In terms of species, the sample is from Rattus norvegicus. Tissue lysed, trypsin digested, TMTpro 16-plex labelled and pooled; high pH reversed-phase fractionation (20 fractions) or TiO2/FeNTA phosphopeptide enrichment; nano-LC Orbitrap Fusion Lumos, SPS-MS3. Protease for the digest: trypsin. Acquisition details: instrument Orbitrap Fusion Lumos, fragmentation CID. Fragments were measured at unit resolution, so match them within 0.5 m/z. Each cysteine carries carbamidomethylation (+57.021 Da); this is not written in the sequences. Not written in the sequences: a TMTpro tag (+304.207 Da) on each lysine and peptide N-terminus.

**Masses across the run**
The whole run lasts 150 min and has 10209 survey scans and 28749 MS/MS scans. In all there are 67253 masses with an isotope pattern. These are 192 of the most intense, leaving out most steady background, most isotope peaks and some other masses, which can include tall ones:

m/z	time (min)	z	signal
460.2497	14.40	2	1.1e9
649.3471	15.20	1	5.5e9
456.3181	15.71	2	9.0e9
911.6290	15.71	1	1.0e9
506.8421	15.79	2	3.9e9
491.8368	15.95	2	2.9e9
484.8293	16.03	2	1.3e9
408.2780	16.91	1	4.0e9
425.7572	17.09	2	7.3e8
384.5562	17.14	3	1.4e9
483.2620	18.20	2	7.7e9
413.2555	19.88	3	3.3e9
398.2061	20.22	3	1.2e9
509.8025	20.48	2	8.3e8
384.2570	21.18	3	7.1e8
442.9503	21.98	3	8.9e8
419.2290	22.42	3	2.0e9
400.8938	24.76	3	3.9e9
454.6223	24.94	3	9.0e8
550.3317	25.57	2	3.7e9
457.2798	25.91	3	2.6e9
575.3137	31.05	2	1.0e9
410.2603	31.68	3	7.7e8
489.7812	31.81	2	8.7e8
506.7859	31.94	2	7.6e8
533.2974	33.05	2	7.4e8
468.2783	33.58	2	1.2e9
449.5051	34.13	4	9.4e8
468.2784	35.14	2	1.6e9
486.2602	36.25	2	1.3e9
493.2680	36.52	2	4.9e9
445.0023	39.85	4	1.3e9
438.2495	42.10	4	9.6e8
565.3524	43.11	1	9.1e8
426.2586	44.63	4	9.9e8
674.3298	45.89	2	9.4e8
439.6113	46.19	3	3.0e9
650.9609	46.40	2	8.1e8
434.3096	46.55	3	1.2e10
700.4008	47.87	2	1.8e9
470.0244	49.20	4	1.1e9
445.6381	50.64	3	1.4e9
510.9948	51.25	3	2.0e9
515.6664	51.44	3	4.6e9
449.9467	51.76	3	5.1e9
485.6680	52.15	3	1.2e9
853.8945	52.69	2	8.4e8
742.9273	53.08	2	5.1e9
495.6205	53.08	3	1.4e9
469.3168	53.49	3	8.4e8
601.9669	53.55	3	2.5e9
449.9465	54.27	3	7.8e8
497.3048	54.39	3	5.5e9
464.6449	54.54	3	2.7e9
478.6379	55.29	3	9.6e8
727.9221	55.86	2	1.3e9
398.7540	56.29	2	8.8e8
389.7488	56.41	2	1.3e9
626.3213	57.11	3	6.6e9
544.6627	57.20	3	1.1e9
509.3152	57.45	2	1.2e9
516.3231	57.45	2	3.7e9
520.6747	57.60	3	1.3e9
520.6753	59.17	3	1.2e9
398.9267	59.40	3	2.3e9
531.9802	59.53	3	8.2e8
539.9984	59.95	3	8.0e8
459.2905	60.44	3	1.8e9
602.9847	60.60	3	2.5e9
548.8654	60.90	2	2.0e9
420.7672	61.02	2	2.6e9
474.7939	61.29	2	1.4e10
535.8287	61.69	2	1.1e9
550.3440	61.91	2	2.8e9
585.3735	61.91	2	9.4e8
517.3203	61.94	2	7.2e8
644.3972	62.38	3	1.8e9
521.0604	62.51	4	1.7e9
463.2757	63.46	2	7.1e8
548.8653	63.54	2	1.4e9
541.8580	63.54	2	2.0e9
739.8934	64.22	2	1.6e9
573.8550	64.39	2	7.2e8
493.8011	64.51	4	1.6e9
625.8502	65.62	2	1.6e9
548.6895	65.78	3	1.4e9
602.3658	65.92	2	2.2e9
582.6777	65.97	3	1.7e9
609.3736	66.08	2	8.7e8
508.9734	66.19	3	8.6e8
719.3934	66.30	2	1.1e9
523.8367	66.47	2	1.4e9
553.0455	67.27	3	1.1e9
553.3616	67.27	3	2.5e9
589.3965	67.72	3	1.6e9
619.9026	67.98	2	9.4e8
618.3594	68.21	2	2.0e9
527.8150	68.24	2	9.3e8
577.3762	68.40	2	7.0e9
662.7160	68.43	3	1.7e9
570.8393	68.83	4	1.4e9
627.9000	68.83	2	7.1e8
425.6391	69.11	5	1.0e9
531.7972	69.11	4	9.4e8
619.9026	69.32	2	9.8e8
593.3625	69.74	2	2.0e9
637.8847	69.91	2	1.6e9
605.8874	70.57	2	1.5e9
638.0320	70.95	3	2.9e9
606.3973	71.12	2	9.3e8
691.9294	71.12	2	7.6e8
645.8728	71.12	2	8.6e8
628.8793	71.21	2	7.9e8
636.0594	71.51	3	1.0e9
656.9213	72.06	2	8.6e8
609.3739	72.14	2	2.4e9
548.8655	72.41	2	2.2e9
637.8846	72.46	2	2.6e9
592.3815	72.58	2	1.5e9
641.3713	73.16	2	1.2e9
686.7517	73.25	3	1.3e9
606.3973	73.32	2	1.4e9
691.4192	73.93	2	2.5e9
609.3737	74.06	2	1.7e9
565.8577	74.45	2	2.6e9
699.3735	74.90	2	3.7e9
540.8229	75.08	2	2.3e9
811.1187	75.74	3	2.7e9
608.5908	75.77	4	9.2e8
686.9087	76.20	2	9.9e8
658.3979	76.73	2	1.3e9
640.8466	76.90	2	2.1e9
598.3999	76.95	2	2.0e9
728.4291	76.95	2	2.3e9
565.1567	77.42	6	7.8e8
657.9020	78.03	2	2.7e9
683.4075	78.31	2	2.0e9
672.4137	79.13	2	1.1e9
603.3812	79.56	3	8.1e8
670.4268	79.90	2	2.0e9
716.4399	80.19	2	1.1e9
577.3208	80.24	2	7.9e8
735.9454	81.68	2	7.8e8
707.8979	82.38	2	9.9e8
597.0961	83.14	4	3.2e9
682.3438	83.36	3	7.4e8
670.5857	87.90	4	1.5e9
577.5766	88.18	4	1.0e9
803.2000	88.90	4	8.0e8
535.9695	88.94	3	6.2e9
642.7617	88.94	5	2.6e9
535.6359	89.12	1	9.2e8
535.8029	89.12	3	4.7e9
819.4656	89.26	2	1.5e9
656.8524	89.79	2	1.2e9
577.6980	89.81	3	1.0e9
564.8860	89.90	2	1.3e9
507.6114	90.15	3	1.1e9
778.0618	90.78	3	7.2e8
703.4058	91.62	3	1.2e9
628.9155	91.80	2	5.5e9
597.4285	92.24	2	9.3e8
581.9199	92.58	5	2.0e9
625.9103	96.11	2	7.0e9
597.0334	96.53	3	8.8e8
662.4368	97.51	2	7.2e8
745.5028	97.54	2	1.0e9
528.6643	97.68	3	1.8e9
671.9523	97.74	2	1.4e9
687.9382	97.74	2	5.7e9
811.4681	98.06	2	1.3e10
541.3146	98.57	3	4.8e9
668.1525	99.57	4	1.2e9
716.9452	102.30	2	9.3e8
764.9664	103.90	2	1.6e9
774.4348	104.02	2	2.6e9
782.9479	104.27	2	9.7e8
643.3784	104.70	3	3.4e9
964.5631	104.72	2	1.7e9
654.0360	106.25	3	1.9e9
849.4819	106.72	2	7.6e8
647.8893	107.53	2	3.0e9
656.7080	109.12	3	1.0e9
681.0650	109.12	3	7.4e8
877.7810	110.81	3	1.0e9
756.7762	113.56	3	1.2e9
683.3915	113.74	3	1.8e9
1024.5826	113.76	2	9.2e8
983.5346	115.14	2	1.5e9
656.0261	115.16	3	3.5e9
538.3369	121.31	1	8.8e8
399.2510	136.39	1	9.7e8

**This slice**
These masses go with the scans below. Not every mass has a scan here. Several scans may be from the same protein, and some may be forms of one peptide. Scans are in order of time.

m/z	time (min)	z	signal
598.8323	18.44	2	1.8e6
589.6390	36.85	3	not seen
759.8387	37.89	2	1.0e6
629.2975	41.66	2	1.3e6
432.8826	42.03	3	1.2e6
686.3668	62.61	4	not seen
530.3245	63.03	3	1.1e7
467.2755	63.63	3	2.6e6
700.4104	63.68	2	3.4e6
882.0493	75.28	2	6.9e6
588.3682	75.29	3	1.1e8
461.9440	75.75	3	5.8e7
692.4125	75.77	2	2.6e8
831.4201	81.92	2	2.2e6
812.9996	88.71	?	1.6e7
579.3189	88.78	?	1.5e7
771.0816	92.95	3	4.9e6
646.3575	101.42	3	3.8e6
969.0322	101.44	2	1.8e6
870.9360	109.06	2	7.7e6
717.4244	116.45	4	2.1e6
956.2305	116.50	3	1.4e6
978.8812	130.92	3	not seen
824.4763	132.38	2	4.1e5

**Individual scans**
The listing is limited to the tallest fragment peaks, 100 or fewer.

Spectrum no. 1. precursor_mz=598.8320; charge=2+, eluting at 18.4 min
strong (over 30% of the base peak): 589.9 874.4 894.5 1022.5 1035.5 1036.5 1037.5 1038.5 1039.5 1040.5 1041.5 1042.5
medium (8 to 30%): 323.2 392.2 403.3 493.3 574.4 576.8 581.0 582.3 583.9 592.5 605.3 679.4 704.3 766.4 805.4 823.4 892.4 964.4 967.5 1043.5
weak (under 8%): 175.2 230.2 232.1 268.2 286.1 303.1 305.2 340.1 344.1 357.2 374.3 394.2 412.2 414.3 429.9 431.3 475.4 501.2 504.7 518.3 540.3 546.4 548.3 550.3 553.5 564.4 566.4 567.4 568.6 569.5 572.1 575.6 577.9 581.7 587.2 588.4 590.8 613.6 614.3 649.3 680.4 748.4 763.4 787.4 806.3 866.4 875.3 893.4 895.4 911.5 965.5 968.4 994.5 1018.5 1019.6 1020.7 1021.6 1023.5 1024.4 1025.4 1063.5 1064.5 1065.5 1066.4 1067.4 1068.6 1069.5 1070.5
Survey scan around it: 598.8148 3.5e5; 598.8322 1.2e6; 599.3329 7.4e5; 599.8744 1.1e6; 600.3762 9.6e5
Fragment ions:
ion	m/z
y1	175.2
y2-NH3	286.1
y2	303.1
y3-NH3	357.2
y3	374.3
b1	392.2
y8++	403.3
y4	431.3
b2	493.3
y5-NH3	501.2
y5	518.3
a3	564.4
b3-H2O	574.4
b3-H2O isotope	575.6
p-H2O++	589.9
b3	592.5
y6	605.3
b4	679.4
b4 isotope	680.4
y7	704.3
b5-H2O	748.4
b5	766.4
y8-H2O	787.4
y8	805.4
y8 isotope	806.3
b6	823.4
b7	894.5
b7 isotope	895.4
a8	994.5
b8	1022.5
b8 isotope	1023.5
Candidate peptides:
1) STVSSGAQR [firm]

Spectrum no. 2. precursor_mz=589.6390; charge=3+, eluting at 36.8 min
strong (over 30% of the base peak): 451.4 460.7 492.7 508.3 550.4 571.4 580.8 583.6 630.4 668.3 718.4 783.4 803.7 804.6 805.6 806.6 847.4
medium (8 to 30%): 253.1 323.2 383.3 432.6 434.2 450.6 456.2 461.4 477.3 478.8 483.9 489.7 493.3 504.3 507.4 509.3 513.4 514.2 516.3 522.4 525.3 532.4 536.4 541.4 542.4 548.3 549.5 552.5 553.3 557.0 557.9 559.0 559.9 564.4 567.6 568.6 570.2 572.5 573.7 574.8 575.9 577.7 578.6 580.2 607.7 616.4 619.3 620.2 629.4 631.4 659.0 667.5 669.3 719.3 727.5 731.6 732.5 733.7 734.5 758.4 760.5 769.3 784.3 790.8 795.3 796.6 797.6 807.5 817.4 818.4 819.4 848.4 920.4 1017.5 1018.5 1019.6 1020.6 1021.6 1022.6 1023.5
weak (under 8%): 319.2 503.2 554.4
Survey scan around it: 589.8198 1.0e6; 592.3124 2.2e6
Fragment ions:
ion	m/z
b1	434.2
y1	451.4
y5++	460.7
b6++	492.7
y2	508.3
y2 isotope	509.3
y6++	525.3
b2	548.3
b7++	550.4
y7++	574.8
p-H2O+++	583.6
b3	619.3
b3 isotope	620.2
b8++	630.4
y9++	667.5
y3	668.3
y3 isotope	669.3
b4	718.4
b4 isotope	719.3
y4	783.4
y4 isotope	784.3
b5	847.4
b5 isotope	848.4
y5	920.4
Candidate peptides:
1) ENAVEHDCGK [firm]

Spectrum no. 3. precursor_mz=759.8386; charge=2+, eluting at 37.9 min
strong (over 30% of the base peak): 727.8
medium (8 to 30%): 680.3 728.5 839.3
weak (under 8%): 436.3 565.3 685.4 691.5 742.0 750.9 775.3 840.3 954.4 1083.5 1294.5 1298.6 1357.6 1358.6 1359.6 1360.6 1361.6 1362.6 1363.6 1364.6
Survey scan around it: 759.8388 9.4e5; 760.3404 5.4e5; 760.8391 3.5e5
Fragment ions:
ion	m/z
b1	436.3
b2	565.3
b3	680.3
p-H2O++	750.9
y8	839.3
y8 isotope	840.3
Candidate peptides:
1) MEDSM(ox)GGCGVR [good]

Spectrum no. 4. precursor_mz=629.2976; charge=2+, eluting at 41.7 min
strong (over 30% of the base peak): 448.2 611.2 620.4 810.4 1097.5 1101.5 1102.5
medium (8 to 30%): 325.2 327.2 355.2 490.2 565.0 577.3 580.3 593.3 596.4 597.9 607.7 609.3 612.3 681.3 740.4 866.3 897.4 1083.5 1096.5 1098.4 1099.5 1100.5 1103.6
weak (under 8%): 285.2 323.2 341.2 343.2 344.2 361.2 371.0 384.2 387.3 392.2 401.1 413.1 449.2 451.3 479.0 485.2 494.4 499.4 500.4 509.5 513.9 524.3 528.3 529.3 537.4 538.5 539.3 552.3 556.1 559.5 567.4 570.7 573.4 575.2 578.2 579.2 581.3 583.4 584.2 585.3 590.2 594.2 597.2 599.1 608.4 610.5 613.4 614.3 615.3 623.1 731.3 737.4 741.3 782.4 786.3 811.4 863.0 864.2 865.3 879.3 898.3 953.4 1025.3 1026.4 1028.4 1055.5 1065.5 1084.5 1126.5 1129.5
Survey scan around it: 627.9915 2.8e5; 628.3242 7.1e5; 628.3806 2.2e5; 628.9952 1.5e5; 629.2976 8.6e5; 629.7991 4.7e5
Fragment ions:
ion	m/z
y2-H2O	343.2
y2	361.2
b1	392.2
y3	448.2
y3 isotope	449.2
a2	524.3
b2	552.3
y4	577.3
y4 isotope	578.2
p-H2O++	620.4
b3	681.3
b4	810.4
b4 isotope	811.4
y6	866.3
b5-H2O	879.3
b5	897.4
b5 isotope	898.3
b6-H2O	1065.5
b6	1083.5
b6 isotope	1084.5
Candidate peptides:
1) SCEESWR [good]

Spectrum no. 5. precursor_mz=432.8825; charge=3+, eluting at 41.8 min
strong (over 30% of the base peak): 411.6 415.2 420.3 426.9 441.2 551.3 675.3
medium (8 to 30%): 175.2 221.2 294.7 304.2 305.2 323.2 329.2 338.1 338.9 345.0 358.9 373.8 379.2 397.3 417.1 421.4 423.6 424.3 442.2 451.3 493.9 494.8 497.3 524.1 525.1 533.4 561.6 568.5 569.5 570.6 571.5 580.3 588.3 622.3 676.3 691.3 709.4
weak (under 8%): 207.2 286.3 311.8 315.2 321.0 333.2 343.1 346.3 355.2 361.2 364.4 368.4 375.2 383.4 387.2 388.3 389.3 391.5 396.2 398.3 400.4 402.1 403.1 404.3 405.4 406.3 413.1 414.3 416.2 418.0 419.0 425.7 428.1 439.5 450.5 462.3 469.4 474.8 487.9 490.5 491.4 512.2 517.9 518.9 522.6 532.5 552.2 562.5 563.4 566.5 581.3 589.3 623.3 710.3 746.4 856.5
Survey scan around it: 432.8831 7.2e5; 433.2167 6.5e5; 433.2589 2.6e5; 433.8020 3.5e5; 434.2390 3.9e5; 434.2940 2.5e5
Fragment ions:
ion	m/z
y1	175.2
y3++	221.2
y4++	294.7
y2	304.2
y5++	338.1
y6++	373.8
b1	420.3
b1 isotope	421.4
p-H2O+++	426.9
y3	441.2
y3 isotope	442.2
b6++	497.3
b2	551.3
b2 isotope	552.2
y4	588.3
y4 isotope	589.3
b3	622.3
b3 isotope	623.3
y5	675.3
y5 isotope	676.3
b4-H2O	691.3
b4	709.4
b4 isotope	710.3
y6	746.4
b5	856.5
Candidate peptides:
1) DMASFHER [firm]

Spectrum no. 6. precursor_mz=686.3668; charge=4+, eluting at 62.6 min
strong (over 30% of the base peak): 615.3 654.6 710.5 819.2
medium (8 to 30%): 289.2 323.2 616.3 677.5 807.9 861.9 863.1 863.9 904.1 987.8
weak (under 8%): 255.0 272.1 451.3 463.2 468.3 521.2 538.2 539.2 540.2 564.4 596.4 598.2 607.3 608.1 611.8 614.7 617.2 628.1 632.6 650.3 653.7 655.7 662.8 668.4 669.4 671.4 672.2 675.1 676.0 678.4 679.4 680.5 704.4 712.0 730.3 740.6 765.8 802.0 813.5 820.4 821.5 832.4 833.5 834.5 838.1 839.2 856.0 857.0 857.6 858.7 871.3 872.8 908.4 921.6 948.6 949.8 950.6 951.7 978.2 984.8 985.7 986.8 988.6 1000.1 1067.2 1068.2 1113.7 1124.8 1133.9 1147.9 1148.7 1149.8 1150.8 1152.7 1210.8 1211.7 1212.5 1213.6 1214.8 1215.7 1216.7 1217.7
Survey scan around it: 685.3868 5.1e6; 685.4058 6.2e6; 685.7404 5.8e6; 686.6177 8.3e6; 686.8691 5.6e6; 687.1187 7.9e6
Fragment ions: none made
Candidate peptides: none found

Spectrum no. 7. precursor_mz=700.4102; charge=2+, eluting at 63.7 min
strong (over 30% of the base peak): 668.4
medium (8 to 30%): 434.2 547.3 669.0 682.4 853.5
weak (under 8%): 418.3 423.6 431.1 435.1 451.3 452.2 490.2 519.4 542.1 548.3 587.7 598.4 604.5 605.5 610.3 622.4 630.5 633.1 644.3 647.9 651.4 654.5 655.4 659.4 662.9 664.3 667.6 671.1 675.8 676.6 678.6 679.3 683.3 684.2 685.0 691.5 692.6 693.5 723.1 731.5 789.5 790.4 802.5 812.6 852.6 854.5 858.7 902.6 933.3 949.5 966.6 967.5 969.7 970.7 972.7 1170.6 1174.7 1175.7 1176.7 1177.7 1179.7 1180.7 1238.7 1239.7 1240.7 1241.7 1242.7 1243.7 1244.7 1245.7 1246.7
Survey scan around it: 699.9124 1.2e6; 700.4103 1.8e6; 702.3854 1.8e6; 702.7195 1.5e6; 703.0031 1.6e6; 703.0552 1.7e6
Fragment ions:
ion	m/z
b1	434.2
b1 isotope	435.1
y1	451.3
y1 isotope	452.2
a2	519.4
b2	547.3
b2 isotope	548.3
p-H2O++	691.5
y5	853.5
y5 isotope	854.5
y6	966.6
y6 isotope	967.5
Candidate peptides:
1) ELPSAM(ox)K [firm]

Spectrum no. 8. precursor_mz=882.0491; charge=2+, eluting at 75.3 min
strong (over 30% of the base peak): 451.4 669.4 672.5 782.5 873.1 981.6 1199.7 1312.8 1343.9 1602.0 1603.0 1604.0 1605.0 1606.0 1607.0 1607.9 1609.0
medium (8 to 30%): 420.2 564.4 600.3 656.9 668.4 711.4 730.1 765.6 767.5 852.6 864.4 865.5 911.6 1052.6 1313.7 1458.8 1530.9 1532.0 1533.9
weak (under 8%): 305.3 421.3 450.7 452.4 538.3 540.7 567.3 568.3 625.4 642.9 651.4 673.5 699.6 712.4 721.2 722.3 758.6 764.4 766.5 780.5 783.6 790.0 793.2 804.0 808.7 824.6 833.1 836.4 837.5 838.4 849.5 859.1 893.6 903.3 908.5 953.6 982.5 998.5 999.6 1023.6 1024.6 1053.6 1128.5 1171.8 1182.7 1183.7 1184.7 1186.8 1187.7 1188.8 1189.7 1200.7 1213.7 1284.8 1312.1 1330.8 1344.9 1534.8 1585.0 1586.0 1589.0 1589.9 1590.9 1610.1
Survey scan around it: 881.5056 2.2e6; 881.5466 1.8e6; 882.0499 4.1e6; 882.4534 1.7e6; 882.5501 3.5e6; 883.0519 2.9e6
Fragment ions:
ion	m/z
b1	420.2
b1 isotope	421.3
y1	451.4
y1 isotope	452.4
y2	564.4
b5++	600.3
b6++	656.9
y6++	672.5
y3	711.4
y3 isotope	712.4
y4	782.5
y4 isotope	783.6
a2	824.6
b2	852.6
p-H2O++	873.1
y5-H2O	893.6
y5	911.6
a3	953.6
b3	981.6
b3 isotope	982.5
b4	1052.6
b4 isotope	1053.6
b5-NH3	1182.7
b5-NH3 isotope	1183.7
b5	1199.7
b5 isotope	1200.7
a6	1284.8
b6	1312.8
b6 isotope	1313.7
y6	1343.9
y6 isotope	1344.9
Candidate peptides:
1) DKEAFIK [firm]

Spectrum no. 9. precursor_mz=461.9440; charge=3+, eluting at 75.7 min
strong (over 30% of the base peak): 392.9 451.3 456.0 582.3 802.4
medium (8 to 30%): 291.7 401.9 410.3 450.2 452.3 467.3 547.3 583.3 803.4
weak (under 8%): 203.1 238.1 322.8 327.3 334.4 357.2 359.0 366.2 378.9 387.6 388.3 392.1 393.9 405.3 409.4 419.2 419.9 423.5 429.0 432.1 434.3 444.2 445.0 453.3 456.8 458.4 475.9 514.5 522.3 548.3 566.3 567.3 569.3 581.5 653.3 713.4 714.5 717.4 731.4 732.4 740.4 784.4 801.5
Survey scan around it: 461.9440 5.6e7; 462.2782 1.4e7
Fragment ions:
ion	m/z
y2++	291.7
y3++	327.3
b4-H2O++	357.2
b4++	366.2
b5-H2O++	392.9
b5++	401.9
y5-H2O++	410.3
y5++	419.2
y1	451.3
y1 isotope	452.3
p-H2O+++	456.0
b2	547.3
b2 isotope	548.3
y2	582.3
y2 isotope	583.3
b4-H2O	713.4
b4-H2O isotope	714.5
b4	731.4
b4 isotope	732.4
b5-H2O	784.4
b5	802.4
b5 isotope	803.4
Candidate peptides:
1) ELPSAMK [firm]

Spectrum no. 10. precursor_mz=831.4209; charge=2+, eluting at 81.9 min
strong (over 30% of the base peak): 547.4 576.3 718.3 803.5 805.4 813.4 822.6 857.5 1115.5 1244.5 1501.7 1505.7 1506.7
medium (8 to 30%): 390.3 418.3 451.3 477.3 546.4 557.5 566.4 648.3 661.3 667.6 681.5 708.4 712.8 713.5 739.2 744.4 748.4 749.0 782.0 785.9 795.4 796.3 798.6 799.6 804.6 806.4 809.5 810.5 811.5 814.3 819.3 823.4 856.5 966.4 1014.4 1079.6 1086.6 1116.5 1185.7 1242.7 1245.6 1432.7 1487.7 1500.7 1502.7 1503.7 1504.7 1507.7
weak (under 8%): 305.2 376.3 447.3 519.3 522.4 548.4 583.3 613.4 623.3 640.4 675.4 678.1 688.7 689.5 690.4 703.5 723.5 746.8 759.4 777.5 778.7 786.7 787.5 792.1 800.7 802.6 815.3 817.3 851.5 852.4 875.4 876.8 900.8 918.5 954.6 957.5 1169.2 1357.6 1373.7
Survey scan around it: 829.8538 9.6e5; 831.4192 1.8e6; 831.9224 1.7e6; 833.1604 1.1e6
Fragment ions:
ion	m/z
a1	390.3
b1	418.3
a2	519.3
b2	547.4
b2 isotope	548.4
y4	583.3
b3	648.3
p-H2O++	822.6
y6	856.5
y7	957.5
b6	966.4
y8	1014.4
b7	1079.6
y9	1115.5
y9 isotope	1116.5
b8	1242.7
y10	1244.5
y10 isotope	1245.6
b9	1373.7
b10	1487.7
Candidate peptides:
1) LETGTCIYMNR [firm]

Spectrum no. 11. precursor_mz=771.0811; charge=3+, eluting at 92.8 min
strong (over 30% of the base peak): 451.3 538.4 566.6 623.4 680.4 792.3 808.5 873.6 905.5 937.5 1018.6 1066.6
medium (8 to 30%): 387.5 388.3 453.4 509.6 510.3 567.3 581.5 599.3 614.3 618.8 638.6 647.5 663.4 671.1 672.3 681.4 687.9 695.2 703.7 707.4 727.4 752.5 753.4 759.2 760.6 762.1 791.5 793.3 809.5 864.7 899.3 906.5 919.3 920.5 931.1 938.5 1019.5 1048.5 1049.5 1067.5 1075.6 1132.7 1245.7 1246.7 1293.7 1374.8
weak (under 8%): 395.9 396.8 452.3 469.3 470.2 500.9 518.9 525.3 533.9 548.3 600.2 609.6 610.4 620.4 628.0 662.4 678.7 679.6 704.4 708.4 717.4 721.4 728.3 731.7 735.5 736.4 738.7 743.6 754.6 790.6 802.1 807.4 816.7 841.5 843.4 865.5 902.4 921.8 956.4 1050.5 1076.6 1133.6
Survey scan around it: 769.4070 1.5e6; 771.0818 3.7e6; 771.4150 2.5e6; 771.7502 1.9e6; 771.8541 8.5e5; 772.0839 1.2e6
Fragment ions:
ion	m/z
y1	451.3
y1 isotope	452.3
y5++	469.3
y6++	533.9
b8++	538.4
y2-H2O	548.3
b9++ or y2	566.6
y8++	618.8
b3	620.4
b10++	623.4
y9++	647.5
y3-H2O	662.4
y3-NH3	663.4
y3	680.4
y3 isotope	681.4
b11++	687.9
b4	721.4
b12++	752.5
y11++	760.6
b5	792.3
b5 isotope	793.3
b13-H2O++	807.4
y4	808.5
y4 isotope	809.5
b14-H2O++	864.7
b14++	873.6
b6	905.5
b6 isotope	906.5
y5	937.5
y5 isotope	938.5
b7	1018.6
b7 isotope	1019.5
y6-H2O	1048.5
y6-NH3	1049.5
y6-NH3 isotope	1050.5
y6	1066.6
y6 isotope	1067.5
b8	1075.6
b8 isotope	1076.6
b9	1132.7
b9 isotope	1133.6
b10	1245.7
b10 isotope	1246.7
y9	1293.7
b11	1374.8
Candidate peptides:
1) EGETAILGGIEEQNDK [firm]

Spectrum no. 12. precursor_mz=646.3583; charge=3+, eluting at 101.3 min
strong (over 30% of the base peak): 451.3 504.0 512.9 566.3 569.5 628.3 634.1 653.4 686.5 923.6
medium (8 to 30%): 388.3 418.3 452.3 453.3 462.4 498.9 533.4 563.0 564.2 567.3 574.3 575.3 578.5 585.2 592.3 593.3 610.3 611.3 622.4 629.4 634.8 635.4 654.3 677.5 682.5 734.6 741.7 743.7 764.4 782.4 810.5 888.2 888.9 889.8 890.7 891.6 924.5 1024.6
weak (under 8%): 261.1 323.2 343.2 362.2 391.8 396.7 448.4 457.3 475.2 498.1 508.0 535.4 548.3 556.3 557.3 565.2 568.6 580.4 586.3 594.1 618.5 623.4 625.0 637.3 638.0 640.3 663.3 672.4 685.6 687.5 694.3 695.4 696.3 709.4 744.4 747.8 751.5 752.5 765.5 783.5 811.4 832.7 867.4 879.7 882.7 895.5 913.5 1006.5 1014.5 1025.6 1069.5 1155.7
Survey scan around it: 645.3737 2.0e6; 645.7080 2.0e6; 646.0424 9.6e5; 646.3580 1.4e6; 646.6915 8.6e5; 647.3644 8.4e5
Fragment ions:
ion	m/z
b1	418.3
y1	451.3
y1 isotope	452.3
b6++	462.4
y6-H2O++	498.9
b7-H2O++	504.0
b7++	512.9
y2-H2O	548.3
y7++	564.2
y2	566.3
y2 isotope	567.3
b8-H2O++	569.5
b8++	578.5
b3	622.4
b3 isotope	623.4
b9-H2O++	634.1
y3-H2O	635.4
y3	653.4
y3 isotope	654.3
b10-H2O++	677.5
b10++	686.5
b4	709.4
b11++	743.7
y4-H2O	764.4
y4	782.4
y4 isotope	783.5
b5	810.5
b5 isotope	811.4
y5-H2O	895.5
y5	913.5
b6	923.6
b6 isotope	924.5
b7-H2O	1006.5
y6	1014.5
b7	1024.6
b7 isotope	1025.6
b8	1155.7
Candidate peptides:
1) IGFSTLTMESDK [firm]

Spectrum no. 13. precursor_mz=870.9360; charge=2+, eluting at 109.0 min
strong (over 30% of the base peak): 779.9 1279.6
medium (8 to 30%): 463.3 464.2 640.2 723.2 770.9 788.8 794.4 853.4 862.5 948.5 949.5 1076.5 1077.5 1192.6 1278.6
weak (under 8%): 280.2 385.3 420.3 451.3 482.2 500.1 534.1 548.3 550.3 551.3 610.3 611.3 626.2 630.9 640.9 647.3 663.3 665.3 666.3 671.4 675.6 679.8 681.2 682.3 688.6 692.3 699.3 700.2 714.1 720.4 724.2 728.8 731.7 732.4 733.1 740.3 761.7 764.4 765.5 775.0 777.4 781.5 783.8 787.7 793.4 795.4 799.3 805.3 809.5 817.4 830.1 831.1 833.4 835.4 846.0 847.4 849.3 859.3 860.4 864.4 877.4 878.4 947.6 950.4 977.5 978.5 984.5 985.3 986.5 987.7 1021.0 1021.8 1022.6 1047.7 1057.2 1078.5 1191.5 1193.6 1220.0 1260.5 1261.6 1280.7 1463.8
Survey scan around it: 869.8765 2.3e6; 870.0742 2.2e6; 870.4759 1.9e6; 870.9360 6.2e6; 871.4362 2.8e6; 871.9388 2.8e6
Fragment ions:
ion	m/z
y4	463.3
y5	550.3
b3	663.3
y6	665.3
b4	764.4
y7	793.4
y8-NH3	847.4
b5	877.4
b6	948.5
b7	1076.5
b8	1191.5
b9	1278.6
Candidate peptides:
1) DQDTLAQDSPSLF [firm]

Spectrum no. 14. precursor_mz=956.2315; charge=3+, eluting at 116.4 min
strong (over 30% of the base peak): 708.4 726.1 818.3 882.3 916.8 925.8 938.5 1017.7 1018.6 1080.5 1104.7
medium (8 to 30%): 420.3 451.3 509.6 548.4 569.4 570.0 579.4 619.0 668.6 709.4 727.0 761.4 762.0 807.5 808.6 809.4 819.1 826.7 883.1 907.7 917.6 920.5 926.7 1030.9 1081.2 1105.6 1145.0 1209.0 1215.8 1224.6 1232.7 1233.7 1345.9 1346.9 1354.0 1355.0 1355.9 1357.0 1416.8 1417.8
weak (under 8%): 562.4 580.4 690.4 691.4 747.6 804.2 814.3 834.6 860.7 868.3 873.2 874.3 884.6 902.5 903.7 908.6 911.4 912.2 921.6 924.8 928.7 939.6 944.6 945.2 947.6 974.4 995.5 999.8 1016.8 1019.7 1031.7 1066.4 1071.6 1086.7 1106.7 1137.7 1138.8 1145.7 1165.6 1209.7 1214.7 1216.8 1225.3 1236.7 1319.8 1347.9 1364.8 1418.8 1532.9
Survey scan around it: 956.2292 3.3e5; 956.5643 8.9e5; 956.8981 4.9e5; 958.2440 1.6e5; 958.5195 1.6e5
Fragment ions:
ion	m/z
b1	420.3
y1	451.3
y6++	509.6
b5++	569.4
y2	579.4
y2 isotope	580.4
b6++	619.0
b7++	668.6
y3-H2O	690.4
y3	708.4
y3 isotope	709.4
b8++	726.1
b9++	761.4
y4	807.5
y4 isotope	808.6
b10++	818.3
b11++	882.3
y5-H2O	902.5
y5	920.5
y5 isotope	921.6
b12++	925.8
y6	1017.7
y6 isotope	1018.6
b14++	1030.9
b15++	1080.5
y7-H2O	1086.7
y7	1104.7
y7 isotope	1105.6
b5	1137.7
b5 isotope	1138.8
b16++	1145.0
b17++	1209.0
y8-H2O	1214.7
y17++	1224.6
y8	1232.7
y8 isotope	1233.7
b6	1236.7
y9	1345.9
y9 isotope	1346.9
y10	1416.8
y10 isotope	1417.8
Candidate peptides:
1) DGLKDVVDALQSPLVEQK [firm]

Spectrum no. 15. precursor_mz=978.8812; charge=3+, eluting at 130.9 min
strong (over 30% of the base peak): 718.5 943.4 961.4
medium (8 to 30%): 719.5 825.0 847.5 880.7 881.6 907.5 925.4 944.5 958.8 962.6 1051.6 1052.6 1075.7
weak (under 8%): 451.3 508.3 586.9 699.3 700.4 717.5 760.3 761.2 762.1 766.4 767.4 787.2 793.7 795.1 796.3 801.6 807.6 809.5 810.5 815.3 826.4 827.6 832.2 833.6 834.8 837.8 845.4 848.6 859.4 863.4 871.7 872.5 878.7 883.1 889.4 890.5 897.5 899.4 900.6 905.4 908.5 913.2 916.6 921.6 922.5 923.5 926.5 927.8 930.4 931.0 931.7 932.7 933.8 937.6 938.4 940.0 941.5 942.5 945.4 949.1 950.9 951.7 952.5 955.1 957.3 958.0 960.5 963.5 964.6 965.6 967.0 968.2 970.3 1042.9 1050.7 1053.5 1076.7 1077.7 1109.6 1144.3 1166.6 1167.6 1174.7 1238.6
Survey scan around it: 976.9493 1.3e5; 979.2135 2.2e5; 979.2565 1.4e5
Fragment ions:
ion	m/z
y1	451.3
y2	508.3
y4	718.5
y4 isotope	719.5
b5	833.6
y5	847.5
y5 isotope	848.6
b7 or y17++	1051.6
y7	1075.7
y7 isotope	1076.7
y8	1174.7
Candidate peptides:
1) LGETQFAPGQWAGIVLDEPIGK [firm]

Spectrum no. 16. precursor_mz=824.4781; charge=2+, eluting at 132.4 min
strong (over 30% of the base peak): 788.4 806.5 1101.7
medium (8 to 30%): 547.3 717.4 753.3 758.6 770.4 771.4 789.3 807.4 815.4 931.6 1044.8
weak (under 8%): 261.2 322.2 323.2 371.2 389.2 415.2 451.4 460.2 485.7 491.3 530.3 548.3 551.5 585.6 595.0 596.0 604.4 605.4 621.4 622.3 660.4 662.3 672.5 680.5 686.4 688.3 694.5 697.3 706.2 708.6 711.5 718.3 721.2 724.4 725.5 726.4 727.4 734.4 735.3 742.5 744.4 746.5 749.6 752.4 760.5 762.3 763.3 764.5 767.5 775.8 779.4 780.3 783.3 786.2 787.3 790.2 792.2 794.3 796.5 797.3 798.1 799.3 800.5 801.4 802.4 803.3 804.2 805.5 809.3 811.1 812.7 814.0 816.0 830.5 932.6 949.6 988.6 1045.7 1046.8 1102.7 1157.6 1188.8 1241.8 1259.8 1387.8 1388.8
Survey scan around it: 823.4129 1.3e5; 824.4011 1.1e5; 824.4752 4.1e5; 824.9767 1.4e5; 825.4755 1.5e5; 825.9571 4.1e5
Fragment ions:
ion	m/z
y2	261.2
y3-H2O	371.2
y3	389.2
y4	460.2
b1	491.3
y5-NH3	530.3
y5	547.3
y5 isotope	548.3
b2	604.4
b2 isotope	605.4
y6	660.4
y7 or b3	717.4
y8-NH3	801.4
y8-NH3 isotope	802.4
p-H2O++	815.4
b4	830.5
y9 or b5	931.6
b6	988.6
b7	1101.7
b7 isotope	1102.7
y11	1157.6
b8	1188.8
b9-H2O	1241.8
b9	1259.8
b10	1387.8
b10 isotope	1388.8
Candidate peptides:
1) WLLLTGISAQQN [firm]

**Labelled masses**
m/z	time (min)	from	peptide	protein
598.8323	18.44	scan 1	STVSSGAQR	Clasp2
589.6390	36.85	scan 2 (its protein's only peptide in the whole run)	ENAVEHDCGK	Sema5a (rests on one peptide)
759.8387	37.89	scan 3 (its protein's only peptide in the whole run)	MEDSM(ox)GGCGVR	Habp4 (rests on one peptide)
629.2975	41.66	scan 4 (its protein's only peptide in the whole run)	SCEESWR	Kif1c (rests on one peptide)
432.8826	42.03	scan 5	DMASFHER	Me3
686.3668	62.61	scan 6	unknown	-
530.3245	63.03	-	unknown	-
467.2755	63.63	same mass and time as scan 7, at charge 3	ELPSAM(ox)K	Anxa2
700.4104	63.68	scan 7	ELPSAM(ox)K	Anxa2
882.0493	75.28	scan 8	DKEAFIK	Me3
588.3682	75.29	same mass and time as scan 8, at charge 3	DKEAFIK	Me3
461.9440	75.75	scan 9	ELPSAMK	Anxa2
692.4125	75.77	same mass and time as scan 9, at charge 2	ELPSAMK	Anxa2
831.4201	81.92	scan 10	LETGTCIYMNR	Cltc
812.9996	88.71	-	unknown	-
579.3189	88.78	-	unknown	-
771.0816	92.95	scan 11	EGETAILGGIEEQNDK	Cytokine receptor-like factor 3 (A6HHA1)
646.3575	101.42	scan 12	IGFSTLTMESDK	Cltc
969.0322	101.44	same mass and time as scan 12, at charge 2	IGFSTLTMESDK	Cltc
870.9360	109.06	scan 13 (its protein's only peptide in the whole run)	DQDTLAQDSPSLF	Hs1bp3 (rests on one peptide)
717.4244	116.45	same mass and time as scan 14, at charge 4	DGLKDVVDALQSPLVEQK	Acot1
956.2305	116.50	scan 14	DGLKDVVDALQSPLVEQK	Acot1
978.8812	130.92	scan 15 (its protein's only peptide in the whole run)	LGETQFAPGQWAGIVLDEPIGK	Clip1 (rests on one peptide)
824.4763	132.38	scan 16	WLLLTGISAQQN	Cltc

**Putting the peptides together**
- Scans 5 and 8: 2 peptides of Malic enzyme (Me3, A0A0G2K4C6). These scans cover residues 482-489 and 624-630 of its 658 residues.
- Scans 10, 12 and 16: 3 peptides of Clathrin heavy chain 1 (Cltc, P11442). These scans cover residues 25-36, 164-175 and 287-297 of its 1675 residues.